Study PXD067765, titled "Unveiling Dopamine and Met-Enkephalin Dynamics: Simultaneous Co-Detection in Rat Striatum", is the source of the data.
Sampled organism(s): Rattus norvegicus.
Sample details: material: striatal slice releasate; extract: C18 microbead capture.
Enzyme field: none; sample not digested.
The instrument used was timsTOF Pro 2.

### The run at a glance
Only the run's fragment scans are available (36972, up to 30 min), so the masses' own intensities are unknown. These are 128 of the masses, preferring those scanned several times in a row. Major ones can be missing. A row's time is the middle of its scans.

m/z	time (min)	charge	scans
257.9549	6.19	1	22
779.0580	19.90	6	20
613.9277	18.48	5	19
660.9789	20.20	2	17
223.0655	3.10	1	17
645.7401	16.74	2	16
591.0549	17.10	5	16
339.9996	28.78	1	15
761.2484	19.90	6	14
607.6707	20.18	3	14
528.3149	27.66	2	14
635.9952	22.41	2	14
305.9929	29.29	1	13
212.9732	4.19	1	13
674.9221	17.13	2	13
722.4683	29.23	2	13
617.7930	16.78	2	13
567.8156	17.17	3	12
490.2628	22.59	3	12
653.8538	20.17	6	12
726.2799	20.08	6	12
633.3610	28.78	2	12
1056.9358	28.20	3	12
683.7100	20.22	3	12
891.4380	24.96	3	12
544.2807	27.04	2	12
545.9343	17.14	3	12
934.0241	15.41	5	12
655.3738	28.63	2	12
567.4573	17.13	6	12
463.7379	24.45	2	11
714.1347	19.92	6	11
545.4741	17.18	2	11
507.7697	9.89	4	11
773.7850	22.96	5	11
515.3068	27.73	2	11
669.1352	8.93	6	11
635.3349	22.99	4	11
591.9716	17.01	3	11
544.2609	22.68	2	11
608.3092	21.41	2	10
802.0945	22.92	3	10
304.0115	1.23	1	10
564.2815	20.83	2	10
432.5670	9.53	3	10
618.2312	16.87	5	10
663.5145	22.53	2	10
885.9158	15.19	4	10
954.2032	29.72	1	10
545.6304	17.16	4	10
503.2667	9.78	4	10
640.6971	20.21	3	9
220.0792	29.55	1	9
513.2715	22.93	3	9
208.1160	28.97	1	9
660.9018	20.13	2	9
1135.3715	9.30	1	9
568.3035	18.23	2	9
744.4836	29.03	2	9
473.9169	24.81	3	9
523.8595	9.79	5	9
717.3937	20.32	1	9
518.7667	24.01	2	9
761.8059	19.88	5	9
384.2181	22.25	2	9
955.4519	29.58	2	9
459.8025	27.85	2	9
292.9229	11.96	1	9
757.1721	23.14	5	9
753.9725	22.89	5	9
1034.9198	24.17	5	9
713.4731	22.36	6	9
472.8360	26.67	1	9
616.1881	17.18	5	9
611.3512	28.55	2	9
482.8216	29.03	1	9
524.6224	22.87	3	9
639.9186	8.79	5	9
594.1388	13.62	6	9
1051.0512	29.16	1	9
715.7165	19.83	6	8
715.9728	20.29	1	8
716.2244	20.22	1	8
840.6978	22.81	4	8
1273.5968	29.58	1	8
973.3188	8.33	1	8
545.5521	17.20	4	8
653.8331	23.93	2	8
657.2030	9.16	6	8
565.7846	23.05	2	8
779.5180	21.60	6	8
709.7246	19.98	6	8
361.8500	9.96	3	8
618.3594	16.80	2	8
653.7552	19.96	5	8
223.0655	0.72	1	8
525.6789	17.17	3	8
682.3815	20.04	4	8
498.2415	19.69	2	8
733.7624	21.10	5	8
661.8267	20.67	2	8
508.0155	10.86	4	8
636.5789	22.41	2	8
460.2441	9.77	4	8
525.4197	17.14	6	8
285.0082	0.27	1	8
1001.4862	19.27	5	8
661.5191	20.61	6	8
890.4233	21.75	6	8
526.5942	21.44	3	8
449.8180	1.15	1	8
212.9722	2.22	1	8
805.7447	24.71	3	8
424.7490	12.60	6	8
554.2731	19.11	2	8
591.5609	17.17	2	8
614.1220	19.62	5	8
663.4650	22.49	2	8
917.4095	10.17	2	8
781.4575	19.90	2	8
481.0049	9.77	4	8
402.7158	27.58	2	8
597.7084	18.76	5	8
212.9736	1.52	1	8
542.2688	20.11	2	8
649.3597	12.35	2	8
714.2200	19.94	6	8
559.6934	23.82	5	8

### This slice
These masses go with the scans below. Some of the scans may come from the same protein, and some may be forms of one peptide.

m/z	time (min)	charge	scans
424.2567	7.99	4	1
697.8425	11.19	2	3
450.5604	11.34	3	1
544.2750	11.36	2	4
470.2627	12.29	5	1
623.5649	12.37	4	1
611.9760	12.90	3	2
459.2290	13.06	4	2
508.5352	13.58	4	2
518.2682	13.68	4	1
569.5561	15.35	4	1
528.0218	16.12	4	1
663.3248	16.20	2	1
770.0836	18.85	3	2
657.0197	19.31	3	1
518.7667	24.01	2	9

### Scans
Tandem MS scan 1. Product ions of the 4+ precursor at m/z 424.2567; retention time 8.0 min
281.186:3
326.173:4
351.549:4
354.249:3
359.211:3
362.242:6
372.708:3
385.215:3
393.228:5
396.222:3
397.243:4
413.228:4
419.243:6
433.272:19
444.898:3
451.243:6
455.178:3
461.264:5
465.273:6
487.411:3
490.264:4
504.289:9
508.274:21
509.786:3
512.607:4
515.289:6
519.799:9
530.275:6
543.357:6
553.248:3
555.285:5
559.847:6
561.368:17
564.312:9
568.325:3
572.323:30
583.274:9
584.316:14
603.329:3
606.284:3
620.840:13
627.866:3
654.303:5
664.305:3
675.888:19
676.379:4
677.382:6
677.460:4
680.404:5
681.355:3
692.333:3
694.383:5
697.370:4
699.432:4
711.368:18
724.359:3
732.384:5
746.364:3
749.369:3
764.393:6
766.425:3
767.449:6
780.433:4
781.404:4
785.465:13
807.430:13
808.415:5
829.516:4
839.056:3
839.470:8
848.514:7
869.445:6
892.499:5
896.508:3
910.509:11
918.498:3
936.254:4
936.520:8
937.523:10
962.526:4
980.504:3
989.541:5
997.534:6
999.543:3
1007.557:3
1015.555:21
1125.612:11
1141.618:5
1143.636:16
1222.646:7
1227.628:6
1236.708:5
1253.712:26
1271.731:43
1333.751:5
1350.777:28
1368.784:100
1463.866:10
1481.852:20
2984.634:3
Interpreted peaks: 362.242 [y3 +KSK], 433.272 [y4 +A], 561.368 [y5 +K], 281.186 [y5++], 785.465 [y7 +SH], 393.228 [y7++], 1015.555 [y9 +TE], 508.274 [y9++], 1143.636 [y10 +K], 572.323 [y10++], 1271.731 [y11 +K], 1368.784 [y12 +P], 1481.852 [y13 +L], 543.357 [y5-H2O], 680.404 [y6-H2O], 767.449 [y7-H2O], 997.534 [y9-H2O], 1125.612 [y10-H2O], 1253.712 [y11-H2O], 627.866 [y11-NH3++], 1350.777 [y12-H2O], 675.888 [y12-H2O++], 676.379 [y12-NH3++], 1463.866 [y13-H2O], 354.249 [internal PKK], 455.178 [internal TESH]
Sequence: VLLPKKTESHKAKSK, probability 99%
Source protein: Histone H2A (A0ABK0L174)

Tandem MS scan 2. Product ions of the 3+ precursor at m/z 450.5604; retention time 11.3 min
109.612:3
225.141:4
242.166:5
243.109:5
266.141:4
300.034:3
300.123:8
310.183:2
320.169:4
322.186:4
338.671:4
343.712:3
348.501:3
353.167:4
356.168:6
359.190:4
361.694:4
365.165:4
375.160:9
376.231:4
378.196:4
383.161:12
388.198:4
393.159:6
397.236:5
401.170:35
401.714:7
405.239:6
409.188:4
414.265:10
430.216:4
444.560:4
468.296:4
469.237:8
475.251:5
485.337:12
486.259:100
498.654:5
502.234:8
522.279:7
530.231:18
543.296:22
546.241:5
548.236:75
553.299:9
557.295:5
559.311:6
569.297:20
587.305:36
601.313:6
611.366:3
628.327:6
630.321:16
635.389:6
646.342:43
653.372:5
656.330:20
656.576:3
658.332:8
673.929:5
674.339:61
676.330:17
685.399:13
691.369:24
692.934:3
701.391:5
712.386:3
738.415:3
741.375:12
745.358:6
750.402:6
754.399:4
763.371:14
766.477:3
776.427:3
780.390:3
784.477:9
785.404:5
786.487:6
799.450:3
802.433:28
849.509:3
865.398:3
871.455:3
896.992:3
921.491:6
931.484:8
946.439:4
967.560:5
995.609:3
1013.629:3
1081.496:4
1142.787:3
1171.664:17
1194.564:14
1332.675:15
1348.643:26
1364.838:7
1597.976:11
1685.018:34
Interpreted peaks: 243.109 [y2 +SH], 300.123 [y3 +G], 401.170 [y4 +T], 548.236 [y5 +F], 676.330 [y6 +K], 338.671 [y6++], 763.371 [y7 +S], 486.259 [b4], 587.305 [b5 +T], 674.339 [b6 +S], 802.433 [b7 +K], 401.714 [b7++], 475.251 [b8++ +F], 1194.564 [b11 +TGS], 383.161 [y4-H2O], 530.231 [y5-H2O], 658.332 [y6-H2O], 745.358 [y7-H2O], 469.237 [b4-NH3], 569.297 [b5-H2O], 656.330 [b6-H2O], 785.404 [b7-NH3], 931.484 [b8-H2O], 559.311 [a5], 646.342 [a6], 444.560 [prec-H2O+++]
Sequence: RLTDTSKFTGSH, probability 99%
Source protein: Tubulin polymerization-promoting protein (Tppp, D3ZQL7)

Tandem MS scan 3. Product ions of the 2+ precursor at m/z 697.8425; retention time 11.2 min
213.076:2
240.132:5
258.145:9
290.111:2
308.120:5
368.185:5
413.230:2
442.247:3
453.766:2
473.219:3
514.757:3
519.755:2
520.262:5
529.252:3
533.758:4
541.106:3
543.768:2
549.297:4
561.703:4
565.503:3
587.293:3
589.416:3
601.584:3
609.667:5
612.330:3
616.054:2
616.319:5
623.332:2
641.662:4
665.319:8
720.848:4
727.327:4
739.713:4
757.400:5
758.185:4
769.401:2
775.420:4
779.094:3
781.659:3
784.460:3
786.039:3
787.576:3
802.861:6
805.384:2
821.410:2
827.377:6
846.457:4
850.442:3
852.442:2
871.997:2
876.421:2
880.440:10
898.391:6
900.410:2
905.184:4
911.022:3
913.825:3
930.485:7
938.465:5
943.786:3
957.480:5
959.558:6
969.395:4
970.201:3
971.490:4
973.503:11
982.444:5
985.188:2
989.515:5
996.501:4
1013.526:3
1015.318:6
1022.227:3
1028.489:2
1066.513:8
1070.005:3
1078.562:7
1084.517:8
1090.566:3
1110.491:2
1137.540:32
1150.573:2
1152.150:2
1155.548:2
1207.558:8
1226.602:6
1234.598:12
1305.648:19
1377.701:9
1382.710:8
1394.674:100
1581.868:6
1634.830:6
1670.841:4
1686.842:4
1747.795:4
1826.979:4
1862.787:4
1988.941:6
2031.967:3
Interpreted peaks: 258.145 [y3 +PAA], 1084.517 [y12], 1155.548 [y13 +A], 1226.602 [y14 +A], 240.132 [b3 +APA], 368.185 [b5 +AG], 665.319 [b8 +PEA], 880.440 [b10 +KS], 1066.513 [b12 +DA], 533.758 [b12++], 1137.540 [b13 +A], 1234.598 [b14 +P], 1305.648 [b15 +A], 775.420 [b9-H2O], 852.442 [a10], 1394.674 [prec]
Sequence: APAAGPEAKSDAAPAA, probability 98%
Source protein: Brain acid soluble protein 1 (Basp1, Q05175)

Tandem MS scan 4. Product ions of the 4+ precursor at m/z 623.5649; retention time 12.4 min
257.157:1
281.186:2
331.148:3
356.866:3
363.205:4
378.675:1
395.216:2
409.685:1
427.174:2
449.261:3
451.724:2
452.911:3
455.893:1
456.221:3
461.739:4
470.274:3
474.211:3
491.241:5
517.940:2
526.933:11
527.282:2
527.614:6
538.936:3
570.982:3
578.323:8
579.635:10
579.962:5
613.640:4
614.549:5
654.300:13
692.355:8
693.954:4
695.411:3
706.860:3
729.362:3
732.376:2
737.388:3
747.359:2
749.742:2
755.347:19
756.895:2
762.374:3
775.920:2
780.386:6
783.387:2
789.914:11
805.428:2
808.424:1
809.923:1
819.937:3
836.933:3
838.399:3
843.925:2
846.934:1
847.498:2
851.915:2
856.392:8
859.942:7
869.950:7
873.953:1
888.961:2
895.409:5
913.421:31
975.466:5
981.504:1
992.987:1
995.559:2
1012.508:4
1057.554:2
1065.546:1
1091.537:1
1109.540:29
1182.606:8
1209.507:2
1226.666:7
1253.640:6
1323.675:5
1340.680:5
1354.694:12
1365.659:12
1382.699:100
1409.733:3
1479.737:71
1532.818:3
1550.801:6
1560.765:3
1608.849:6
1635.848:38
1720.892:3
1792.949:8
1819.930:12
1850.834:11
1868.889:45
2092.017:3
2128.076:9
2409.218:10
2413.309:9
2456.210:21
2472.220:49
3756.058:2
Interpreted peaks: 491.241 [y4], 654.300 [y5 +Y], 755.347 [y6 +T], 856.392 [y7 +T], 913.421 [y8 +G], 1012.508 [y9 +V], 1109.540 [y10 +P], 470.274 [b7++], 356.866 [b8+++ +E], 1182.606 [b9 +N], 1253.640 [b10 +A], 1382.699 [b11 +E], 1479.737 [b12 +P], 789.914 [b13++ +V], 526.933 [b13+++], 1635.848 [b14 +G], 579.635 [b15+++ +T], 474.211 [y4-NH3], 838.399 [y7-H2O], 895.409 [y8-H2O], 1091.537 [y10-H2O], 1365.659 [b11-NH3], 809.923 [b14-NH3++], 859.942 [b15-H2O++], 1819.930 [b16-H2O], 1354.694 [a11], 257.157 [internal QK], 579.962 [b15+++ isotope]
Sequence: RLRLREDENAEPVGTTYQKTD, probability 99%
Source protein: Drebrin (Dbn1, Q07266)

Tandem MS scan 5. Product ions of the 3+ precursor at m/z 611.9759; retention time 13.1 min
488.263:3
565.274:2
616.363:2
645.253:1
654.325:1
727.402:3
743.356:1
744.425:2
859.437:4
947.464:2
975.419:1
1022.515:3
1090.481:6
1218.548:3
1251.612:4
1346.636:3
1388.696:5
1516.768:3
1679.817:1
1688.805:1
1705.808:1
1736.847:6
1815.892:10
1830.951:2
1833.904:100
Interpreted peaks: 616.363 [y6], 744.425 [y7 +Q], 859.437 [y8 +D], 1022.515 [y9 +Y], 1251.612 [y12 +AGT], 1388.696 [y13 +H], 1516.768 [y14 +K], 1679.817 [y15 +Y], 1736.847 [y16 +G], 654.325 [b6], 1090.481 [b10], 1218.548 [b11 +Q], 1346.636 [b12 +K], 727.402 [y7-NH3], 565.274 [b5-H2O], 1833.904 [prec]
Sequence: PGYKHAGTYDQKVQGGK, probability 99%
Source protein: Tubulin polymerization-promoting protein (Tppp, D3ZQL7)

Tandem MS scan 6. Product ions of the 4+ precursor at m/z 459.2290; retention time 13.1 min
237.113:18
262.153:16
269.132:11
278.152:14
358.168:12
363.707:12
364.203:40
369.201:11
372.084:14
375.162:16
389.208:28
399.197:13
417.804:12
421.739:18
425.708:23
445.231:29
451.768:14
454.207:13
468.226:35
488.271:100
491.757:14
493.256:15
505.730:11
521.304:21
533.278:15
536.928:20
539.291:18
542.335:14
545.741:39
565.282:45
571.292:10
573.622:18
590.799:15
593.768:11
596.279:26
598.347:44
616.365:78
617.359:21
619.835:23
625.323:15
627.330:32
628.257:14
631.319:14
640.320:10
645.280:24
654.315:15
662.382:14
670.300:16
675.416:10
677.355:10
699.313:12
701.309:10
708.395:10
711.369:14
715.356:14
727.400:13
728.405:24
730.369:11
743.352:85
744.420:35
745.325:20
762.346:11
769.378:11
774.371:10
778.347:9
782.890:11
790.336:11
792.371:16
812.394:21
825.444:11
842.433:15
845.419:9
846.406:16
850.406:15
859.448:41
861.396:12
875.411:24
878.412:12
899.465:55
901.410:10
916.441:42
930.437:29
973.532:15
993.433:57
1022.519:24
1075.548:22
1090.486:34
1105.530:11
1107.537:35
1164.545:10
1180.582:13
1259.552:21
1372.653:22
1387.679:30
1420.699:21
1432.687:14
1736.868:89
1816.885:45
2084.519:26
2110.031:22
The same neutral mass as scan 5, at another charge and at about the same time. The peaks in common include scan 5's b6, b10, y6, y7, y8, y9 and y16.
Interpreted peaks: 389.208 [y4], 488.271 [y5 +V], 616.365 [y6 +K], 744.420 [y7 +Q], 859.448 [y8 +D], 1022.519 [y9 +Y], 1180.582 [y11 +GT], 590.799 [y11++], 1736.868 [y16], 654.315 [b6], 711.369 [b7 +G], 812.394 [b8 +T], 1090.486 [b10 +YD], 545.741 [b10++], 727.400 [y7-NH3], 364.203 [y7-NH3++], 842.433 [y8-NH3], 1105.530 [y10-H2O], 565.282 [b5-H2O], 778.347 [b14-H2O++], 617.359 [y6 isotope]
Sequence: PGYKHAGTYDQKVQGGK, probability 99%
Source protein: Tubulin polymerization-promoting protein (Tppp, D3ZQL7)

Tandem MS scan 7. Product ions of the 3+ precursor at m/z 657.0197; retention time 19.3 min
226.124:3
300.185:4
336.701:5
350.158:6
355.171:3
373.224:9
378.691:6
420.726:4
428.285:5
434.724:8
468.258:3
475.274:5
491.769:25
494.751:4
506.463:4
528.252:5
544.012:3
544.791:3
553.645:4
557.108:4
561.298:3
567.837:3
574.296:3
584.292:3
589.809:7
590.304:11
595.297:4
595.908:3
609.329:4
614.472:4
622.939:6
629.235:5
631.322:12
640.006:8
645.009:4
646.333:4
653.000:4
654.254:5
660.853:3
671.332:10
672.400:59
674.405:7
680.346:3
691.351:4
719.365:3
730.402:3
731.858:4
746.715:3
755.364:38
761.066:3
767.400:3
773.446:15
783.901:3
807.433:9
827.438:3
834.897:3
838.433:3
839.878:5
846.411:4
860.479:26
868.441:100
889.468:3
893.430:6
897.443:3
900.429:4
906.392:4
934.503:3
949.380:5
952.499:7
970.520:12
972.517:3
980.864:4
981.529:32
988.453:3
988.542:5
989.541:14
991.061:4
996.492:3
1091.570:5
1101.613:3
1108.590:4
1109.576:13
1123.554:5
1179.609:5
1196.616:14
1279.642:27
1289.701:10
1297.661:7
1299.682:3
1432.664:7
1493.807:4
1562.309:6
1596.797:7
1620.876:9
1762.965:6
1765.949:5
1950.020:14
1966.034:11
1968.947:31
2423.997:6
Interpreted peaks: 300.185 [y3 +PLA], 428.285 [y4 +K], 672.400 [y6 +PF], 336.701 [y6++], 773.446 [y7 +T], 860.479 [y8 +S], 988.542 [y9 +Q], 1101.613 [y10 +I], 755.364 [b7], 868.441 [b8 +L], 434.724 [b8++], 981.529 [b9 +I], 1109.576 [b10 +Q], 1196.616 [b11 +S], 1297.661 [b12 +T], 970.520 [y9-H2O], 226.124 [b2-H2O], 1091.570 [b10-H2O], 1179.609 [b11-NH3], 589.809 [b11-H2O++], 590.304 [b11-NH3++], 1279.642 [b12-H2O], 373.224 [internal PFK]
Sequence: SRPADLDLIQSTPFKPLA, probability 90%
Source protein: Mitochondrial fission factor (Mff, Q4KM98)

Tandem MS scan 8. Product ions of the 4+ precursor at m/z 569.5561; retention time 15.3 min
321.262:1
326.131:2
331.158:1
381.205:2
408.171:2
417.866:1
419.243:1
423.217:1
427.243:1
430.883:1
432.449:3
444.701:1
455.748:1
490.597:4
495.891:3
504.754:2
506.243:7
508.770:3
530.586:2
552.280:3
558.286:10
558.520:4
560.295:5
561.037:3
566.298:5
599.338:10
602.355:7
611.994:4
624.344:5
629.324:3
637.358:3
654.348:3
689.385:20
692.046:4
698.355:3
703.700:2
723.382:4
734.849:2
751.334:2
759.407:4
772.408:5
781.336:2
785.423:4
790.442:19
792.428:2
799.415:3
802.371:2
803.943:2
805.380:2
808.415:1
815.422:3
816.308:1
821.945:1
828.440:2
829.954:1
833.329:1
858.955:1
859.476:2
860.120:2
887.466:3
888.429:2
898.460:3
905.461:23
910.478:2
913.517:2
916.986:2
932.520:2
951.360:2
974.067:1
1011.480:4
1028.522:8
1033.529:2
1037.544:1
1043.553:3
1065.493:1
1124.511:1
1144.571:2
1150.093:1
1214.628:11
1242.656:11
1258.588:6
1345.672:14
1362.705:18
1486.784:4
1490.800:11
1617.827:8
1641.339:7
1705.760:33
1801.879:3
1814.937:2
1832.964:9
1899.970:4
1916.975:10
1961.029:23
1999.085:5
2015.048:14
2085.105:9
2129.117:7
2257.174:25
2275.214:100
Interpreted peaks: 602.355 [y5], 689.385 [y6 +S], 790.442 [y7 +T], 905.461 [y8 +D], 1033.529 [y9 +K], 624.344 [y11++ +TL], 1362.705 [y12 +D], 1490.800 [y13 +K], 859.476 [y15++ +NL], 1832.964 [y16 +D], 916.986 [y16++], 1961.029 [y17 +K], 654.348 [y17+++], 1037.544 [y18++ +L], 692.046 [y18+++], 558.286 [b5], 785.423 [b7 +NL], 913.517 [b8 +K], 1028.522 [b9 +D], 1242.656 [b11 +TL], 1916.975 [b17], 2129.117 [b19 +VI], 772.408 [y7-H2O], 887.466 [y8-H2O], 888.429 [y8-NH3], 508.770 [y9-NH3++], 1345.672 [y12-NH3], 1814.937 [y16-H2O], 1011.480 [b9-NH3], 506.243 [b9-NH3++], 734.849 [b13-NH3++], 828.440 [b15-H2O++], 1899.970 [b17-NH3], 1999.085 [b18-NH3], 2275.214 [prec]
Sequence: SNLKDNLKDTLKDTSSRVIQ, probability 99%
Source protein: Auxilin (Dnajc6, A0A8I6AMT9)

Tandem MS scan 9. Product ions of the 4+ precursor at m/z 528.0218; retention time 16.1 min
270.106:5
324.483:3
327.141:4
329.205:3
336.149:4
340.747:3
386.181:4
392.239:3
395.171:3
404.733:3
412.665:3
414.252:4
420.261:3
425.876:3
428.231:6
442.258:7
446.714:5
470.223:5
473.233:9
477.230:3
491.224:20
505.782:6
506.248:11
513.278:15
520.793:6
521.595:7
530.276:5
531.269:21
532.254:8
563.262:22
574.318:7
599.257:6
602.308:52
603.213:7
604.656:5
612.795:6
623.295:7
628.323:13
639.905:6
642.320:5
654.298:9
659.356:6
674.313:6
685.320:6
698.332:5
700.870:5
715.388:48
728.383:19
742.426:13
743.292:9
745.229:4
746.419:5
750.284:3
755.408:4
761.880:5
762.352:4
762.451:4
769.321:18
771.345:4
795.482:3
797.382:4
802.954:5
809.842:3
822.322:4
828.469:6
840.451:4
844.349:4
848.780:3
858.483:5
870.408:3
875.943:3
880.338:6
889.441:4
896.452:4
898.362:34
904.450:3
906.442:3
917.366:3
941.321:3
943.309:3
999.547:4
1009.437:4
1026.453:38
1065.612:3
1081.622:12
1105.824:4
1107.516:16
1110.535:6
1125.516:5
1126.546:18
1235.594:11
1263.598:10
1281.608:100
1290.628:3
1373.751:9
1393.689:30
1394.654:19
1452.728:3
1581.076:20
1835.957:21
Interpreted peaks: 491.224 [y4], 654.298 [y5 +Y], 769.321 [y6 +D], 898.362 [y7 +E], 1026.453 [y8 +K], 1125.516 [y9 +V], 563.262 [y9++], 612.795 [y10++ +V], 1281.608 [y11 +G], 1835.957 [y16], 531.269 [b5], 602.308 [b6 +A], 715.388 [b7 +I], 828.469 [b8 +I], 728.383 [b14++], 880.338 [y7-H2O], 1009.437 [y8-NH3], 1107.516 [y9-H2O], 1263.598 [y11-H2O], 1065.612 [b11-H2O], 574.318 [a6], 442.258 [internal KEAI]
Sequence: SSVKEAIIGVVKEDYPHTH, probability 99%
Source protein: Myocardin related transcription factor B (Mrtfb, A0A8I6GJE3)

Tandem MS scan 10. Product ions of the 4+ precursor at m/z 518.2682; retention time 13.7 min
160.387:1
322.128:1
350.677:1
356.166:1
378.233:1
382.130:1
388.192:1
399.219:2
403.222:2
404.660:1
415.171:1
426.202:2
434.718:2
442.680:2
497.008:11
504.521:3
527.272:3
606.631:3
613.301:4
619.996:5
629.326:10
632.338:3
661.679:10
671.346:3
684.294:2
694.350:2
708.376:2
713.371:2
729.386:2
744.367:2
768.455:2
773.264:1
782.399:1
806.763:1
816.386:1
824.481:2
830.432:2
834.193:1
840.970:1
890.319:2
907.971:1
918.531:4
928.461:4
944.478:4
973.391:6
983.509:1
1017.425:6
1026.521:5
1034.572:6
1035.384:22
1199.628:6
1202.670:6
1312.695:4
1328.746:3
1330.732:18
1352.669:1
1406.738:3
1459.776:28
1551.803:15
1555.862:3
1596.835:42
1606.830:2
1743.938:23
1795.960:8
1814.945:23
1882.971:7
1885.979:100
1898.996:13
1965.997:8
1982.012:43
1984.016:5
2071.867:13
Interpreted peaks: 632.338 [y5], 1202.670 [y10], 1330.732 [y11 +Q], 1459.776 [y12 +E], 1596.835 [y13 +H], 1743.938 [y14 +F], 1814.945 [y15 +A], 907.971 [y15++], 1885.979 [y16 +A], 629.326 [y16+++], 661.679 [y17+++ +P], 744.367 [y6-NH3], 944.478 [y8-NH3], 1312.695 [y11-H2O], 1965.997 [y17-NH3], 983.509 [y17-NH3++], 356.166 [internal AFH]
Sequence: SPAAFHEQIKSLERARTE, probability 99%
Source protein: Myocardin related transcription factor B (Mrtfb, A0A8I6GJE3)

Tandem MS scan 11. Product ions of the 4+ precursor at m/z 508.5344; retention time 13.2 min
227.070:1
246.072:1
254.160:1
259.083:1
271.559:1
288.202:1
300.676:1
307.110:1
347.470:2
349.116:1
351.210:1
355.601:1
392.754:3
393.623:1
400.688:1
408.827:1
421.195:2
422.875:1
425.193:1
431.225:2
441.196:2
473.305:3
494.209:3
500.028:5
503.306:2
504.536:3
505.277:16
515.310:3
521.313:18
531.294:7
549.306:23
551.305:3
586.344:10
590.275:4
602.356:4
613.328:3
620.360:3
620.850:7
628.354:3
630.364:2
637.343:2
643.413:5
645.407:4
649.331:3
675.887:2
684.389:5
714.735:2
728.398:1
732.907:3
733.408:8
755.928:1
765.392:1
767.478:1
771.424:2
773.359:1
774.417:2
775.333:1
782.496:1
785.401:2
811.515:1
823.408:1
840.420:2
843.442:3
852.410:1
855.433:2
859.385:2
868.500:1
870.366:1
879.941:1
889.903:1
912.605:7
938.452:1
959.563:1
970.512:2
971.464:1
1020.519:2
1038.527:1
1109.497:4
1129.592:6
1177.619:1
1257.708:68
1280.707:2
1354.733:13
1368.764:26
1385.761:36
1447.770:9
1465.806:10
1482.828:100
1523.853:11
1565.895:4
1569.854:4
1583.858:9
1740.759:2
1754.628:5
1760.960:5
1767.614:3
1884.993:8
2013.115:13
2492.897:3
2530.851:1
Interpreted peaks: 473.305 [y4], 643.413 [y6 +AV], 912.605 [y8 +IR], 521.313 [y9++ +E], 1257.708 [y11 +SE], 1385.761 [y12 +Q], 1482.828 [y13 +P], 1583.858 [y14 +T], 254.160 [b2 +RP], 351.210 [b3 +P], 549.306 [b5 +PT], 774.417 [b7 +PQ], 431.225 [b8++ +S], 1884.993 [b17], 782.496 [y7-NH3], 620.360 [y11-H2O++], 620.850 [y11-NH3++], 1368.764 [y12-NH3], 684.389 [y12-H2O++], 1465.806 [y13-NH3], 732.907 [y13-H2O++], 733.408 [y13-NH3++], 1565.895 [y14-H2O], 1760.960 [y16-NH3], 531.294 [b5-H2O], 628.354 [b6-H2O], 843.442 [b8-H2O]
Sequence: RPPPTPQSEEIRAVGRLK, probability 99%
Source protein: Mitochondrial fission factor (Mff, Q4KM98)

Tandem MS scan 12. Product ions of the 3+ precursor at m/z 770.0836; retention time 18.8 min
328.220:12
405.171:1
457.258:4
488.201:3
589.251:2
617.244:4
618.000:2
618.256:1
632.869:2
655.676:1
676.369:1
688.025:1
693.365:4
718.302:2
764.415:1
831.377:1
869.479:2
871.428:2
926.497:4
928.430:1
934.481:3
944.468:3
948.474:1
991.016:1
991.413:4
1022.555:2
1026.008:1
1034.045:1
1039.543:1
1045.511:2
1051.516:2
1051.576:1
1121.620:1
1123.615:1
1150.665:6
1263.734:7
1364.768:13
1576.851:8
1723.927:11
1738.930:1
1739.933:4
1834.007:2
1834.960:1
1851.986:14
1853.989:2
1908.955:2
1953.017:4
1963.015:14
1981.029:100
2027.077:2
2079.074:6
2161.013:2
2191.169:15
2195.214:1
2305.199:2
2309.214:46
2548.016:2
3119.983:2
Interpreted peaks: 328.220 [y3 +PLV], 457.258 [y4 +E], 944.468 [y8], 1045.511 [y9 +T], 1034.045 [y18++], 1051.576 [b9], 1150.665 [b10 +V], 1263.734 [b11 +I], 1364.768 [b12 +T], 1576.851 [b14 +PD], 1723.927 [b15 +F], 1851.986 [b16 +Q], 926.497 [b16++], 1981.029 [b17 +E], 991.016 [b17++], 1039.543 [b18++ +P], 2191.169 [b19 +L], 1953.017 [y17-NH3], 1834.960 [b16-NH3], 1963.015 [b17-H2O], 764.415 [prec-NH3+++], 405.171 [internal FQE], 617.244 [internal PDFQE], 618.256 [internal PDFQE isotope]
Sequence: LKPRLGEQEVITPDFQEPLV, probability 99%
Source protein: Neurocan core protein (Ncan, P55067)

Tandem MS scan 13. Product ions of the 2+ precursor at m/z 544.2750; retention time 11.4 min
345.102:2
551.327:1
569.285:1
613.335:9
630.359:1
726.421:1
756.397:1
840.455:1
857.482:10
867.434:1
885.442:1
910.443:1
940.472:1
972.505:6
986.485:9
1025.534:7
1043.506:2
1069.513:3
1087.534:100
Interpreted peaks: 630.359 [y5], 857.482 [y7 +NI], 972.505 [y8 +D], 345.102 [b3 +DDN], 867.434 [b7], 613.335 [y5-NH3], 726.421 [y6-NH3], 840.455 [y7-NH3], 1087.534 [prec]
Sequence: DDNIPRRTT, probability 99%
Source protein: Dihydropyrimidinase-related protein 2 (Dpysl2, P47942)

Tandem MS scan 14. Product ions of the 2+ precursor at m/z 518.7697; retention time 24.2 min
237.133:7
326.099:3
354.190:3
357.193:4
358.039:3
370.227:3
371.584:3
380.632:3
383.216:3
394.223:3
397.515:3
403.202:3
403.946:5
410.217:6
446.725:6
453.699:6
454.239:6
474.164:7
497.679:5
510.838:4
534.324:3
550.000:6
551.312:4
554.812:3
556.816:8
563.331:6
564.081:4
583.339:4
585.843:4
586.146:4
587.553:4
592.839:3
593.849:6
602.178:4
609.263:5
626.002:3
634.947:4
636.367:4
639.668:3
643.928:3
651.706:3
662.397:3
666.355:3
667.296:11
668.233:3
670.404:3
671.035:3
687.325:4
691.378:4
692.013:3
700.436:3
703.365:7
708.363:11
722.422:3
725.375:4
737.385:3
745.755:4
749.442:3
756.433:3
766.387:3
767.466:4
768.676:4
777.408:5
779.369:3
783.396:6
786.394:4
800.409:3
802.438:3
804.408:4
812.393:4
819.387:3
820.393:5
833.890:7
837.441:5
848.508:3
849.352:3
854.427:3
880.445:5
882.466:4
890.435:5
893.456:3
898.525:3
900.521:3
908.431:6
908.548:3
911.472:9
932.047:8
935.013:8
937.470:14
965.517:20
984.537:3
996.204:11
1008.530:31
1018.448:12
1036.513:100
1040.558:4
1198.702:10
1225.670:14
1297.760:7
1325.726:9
Interpreted peaks: no ion series assigned
Sequence: no reliable match

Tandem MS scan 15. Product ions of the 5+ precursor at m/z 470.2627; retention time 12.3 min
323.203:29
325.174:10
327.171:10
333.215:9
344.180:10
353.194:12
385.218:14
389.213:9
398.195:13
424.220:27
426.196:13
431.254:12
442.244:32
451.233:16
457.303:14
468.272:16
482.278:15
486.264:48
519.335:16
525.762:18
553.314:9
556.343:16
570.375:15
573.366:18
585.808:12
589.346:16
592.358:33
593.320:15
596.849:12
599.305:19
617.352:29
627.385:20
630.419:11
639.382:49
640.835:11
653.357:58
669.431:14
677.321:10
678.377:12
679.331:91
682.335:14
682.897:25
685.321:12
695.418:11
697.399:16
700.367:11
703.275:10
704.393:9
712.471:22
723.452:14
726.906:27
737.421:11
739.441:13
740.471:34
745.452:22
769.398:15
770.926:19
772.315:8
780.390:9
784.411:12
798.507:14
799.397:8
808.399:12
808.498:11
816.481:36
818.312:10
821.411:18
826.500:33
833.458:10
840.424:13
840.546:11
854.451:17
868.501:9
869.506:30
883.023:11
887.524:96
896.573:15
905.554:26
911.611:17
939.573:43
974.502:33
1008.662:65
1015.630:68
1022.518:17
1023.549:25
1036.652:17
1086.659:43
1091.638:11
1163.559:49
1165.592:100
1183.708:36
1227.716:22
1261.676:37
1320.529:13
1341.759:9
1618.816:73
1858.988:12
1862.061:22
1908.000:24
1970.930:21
Interpreted peaks: 617.352 [y5], 745.452 [y6 +K], 816.481 [y7 +A], 887.524 [y8 +A], 1015.630 [y9 +K], 1086.659 [y10 +A], 1183.708 [y11 +P], 592.358 [y11++], 678.377 [y13++ +GD], 726.906 [y14++ +P], 1862.061 [y18], 385.218 [b4], 486.264 [b5 +T], 1261.676 [b13], 869.506 [y8-H2O], 1091.638 [b22-H2O++], 323.203 [internal PPK]
Sequence: AANKTPPKSPGDPAKAAKRLSLE, probability 99%
Source protein: Tubulin polymerization-promoting protein (Tppp, D3ZQL7)

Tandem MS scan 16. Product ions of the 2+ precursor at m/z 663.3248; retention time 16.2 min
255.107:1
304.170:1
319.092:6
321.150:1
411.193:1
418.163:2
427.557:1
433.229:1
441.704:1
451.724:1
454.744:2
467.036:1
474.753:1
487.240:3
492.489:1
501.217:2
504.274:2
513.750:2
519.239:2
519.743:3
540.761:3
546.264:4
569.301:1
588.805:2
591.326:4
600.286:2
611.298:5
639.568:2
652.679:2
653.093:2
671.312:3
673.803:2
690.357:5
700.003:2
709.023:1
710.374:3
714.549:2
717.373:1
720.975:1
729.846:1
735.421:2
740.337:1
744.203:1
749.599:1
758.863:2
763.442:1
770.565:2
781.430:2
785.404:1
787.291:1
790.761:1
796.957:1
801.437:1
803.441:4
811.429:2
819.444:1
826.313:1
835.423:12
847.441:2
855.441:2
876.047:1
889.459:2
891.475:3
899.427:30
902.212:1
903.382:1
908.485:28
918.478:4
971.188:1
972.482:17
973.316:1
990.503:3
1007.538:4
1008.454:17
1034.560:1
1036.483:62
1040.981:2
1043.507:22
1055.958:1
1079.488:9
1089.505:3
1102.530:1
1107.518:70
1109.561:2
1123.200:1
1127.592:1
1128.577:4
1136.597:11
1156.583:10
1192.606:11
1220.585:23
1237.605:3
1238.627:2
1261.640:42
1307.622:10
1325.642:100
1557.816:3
Interpreted peaks: 811.429 [y7], 908.485 [y8 +P], 454.744 [y8++], 1007.538 [y9 +V], 504.274 [y9++], 1136.597 [y10 +E], 319.092 [b2 +[Acetyl]-M[Oxidation]E], 418.163 [b3 +V], 671.312 [b5 +PR], 899.427 [b7 +LD], 1036.483 [b8 +H], 1107.518 [b9 +A], 1220.585 [b10 +L], 891.475 [y8-NH3], 990.503 [y9-NH3], 835.423 [b7-CH4SO], 441.704 [b7-NH3++], 972.482 [b8-CH4SO], 1043.507 [b9-CH4SO], 1089.505 [b9-H2O], 1156.583 [b10-CH4SO], 1192.606 [a10], 1325.642 [prec], 690.357 [internal PRLDHA]
Sequence: [Acetyl]-M[Oxidation]EVPRLDHALS, probability 99%
Source protein: Phytanoyl-CoA hydroxylase-interacting protein-like (Phyhipl, Q6AYN4)

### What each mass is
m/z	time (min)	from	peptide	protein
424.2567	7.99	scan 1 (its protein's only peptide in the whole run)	VLLPKKTESHKAKSK	Histone H2A (A0ABK0L174) (rests on one peptide)
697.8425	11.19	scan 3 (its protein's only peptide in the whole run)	APAAGPEAKSDAAPAA	Basp1 (rests on one peptide)
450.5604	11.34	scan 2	RLTDTSKFTGSH	Tppp
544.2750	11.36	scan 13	DDNIPRRTT	Dpysl2
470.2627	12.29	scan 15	AANKTPPKSPGDPAKAAKRLSLE	Tppp
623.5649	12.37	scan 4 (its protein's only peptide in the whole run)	RLRLREDENAEPVGTTYQKTD	Dbn1 (rests on one peptide)
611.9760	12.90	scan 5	PGYKHAGTYDQKVQGGK	Tppp
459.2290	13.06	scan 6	PGYKHAGTYDQKVQGGK	Tppp
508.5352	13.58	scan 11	RPPPTPQSEEIRAVGRLK	Mff
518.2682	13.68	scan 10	SPAAFHEQIKSLERARTE	Mrtfb
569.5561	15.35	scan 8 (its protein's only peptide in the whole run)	SNLKDNLKDTLKDTSSRVIQ	Dnajc6 (rests on one peptide)
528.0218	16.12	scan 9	SSVKEAIIGVVKEDYPHTH	Mrtfb
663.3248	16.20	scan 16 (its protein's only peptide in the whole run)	[Acetyl]-M[Oxidation]EVPRLDHALS	Phyhipl (rests on one peptide)
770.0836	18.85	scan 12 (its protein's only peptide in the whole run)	LKPRLGEQEVITPDFQEPLV	Ncan (rests on one peptide)
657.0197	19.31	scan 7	SRPADLDLIQSTPFKPLA	Mff
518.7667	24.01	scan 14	no label	-

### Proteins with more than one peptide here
- Scans 2, 5, 6 and 15: 3 peptides of Tubulin polymerization-promoting protein (Tppp, D3ZQL7). These scans cover residues 11-33, 164-175 and 202-218 of its 218 residues.
- Scans 7 and 11: 2 peptides of Mitochondrial fission factor (Mff, Q4KM98). These scans cover residues 69-86 and 108-125 of its 218 residues.
- Scans 9 and 10: 2 peptides of Myocardin related transcription factor B (Mrtfb, A0A8I6GJE3). These scans cover residues 111-128 and 198-216 of its 1124 residues.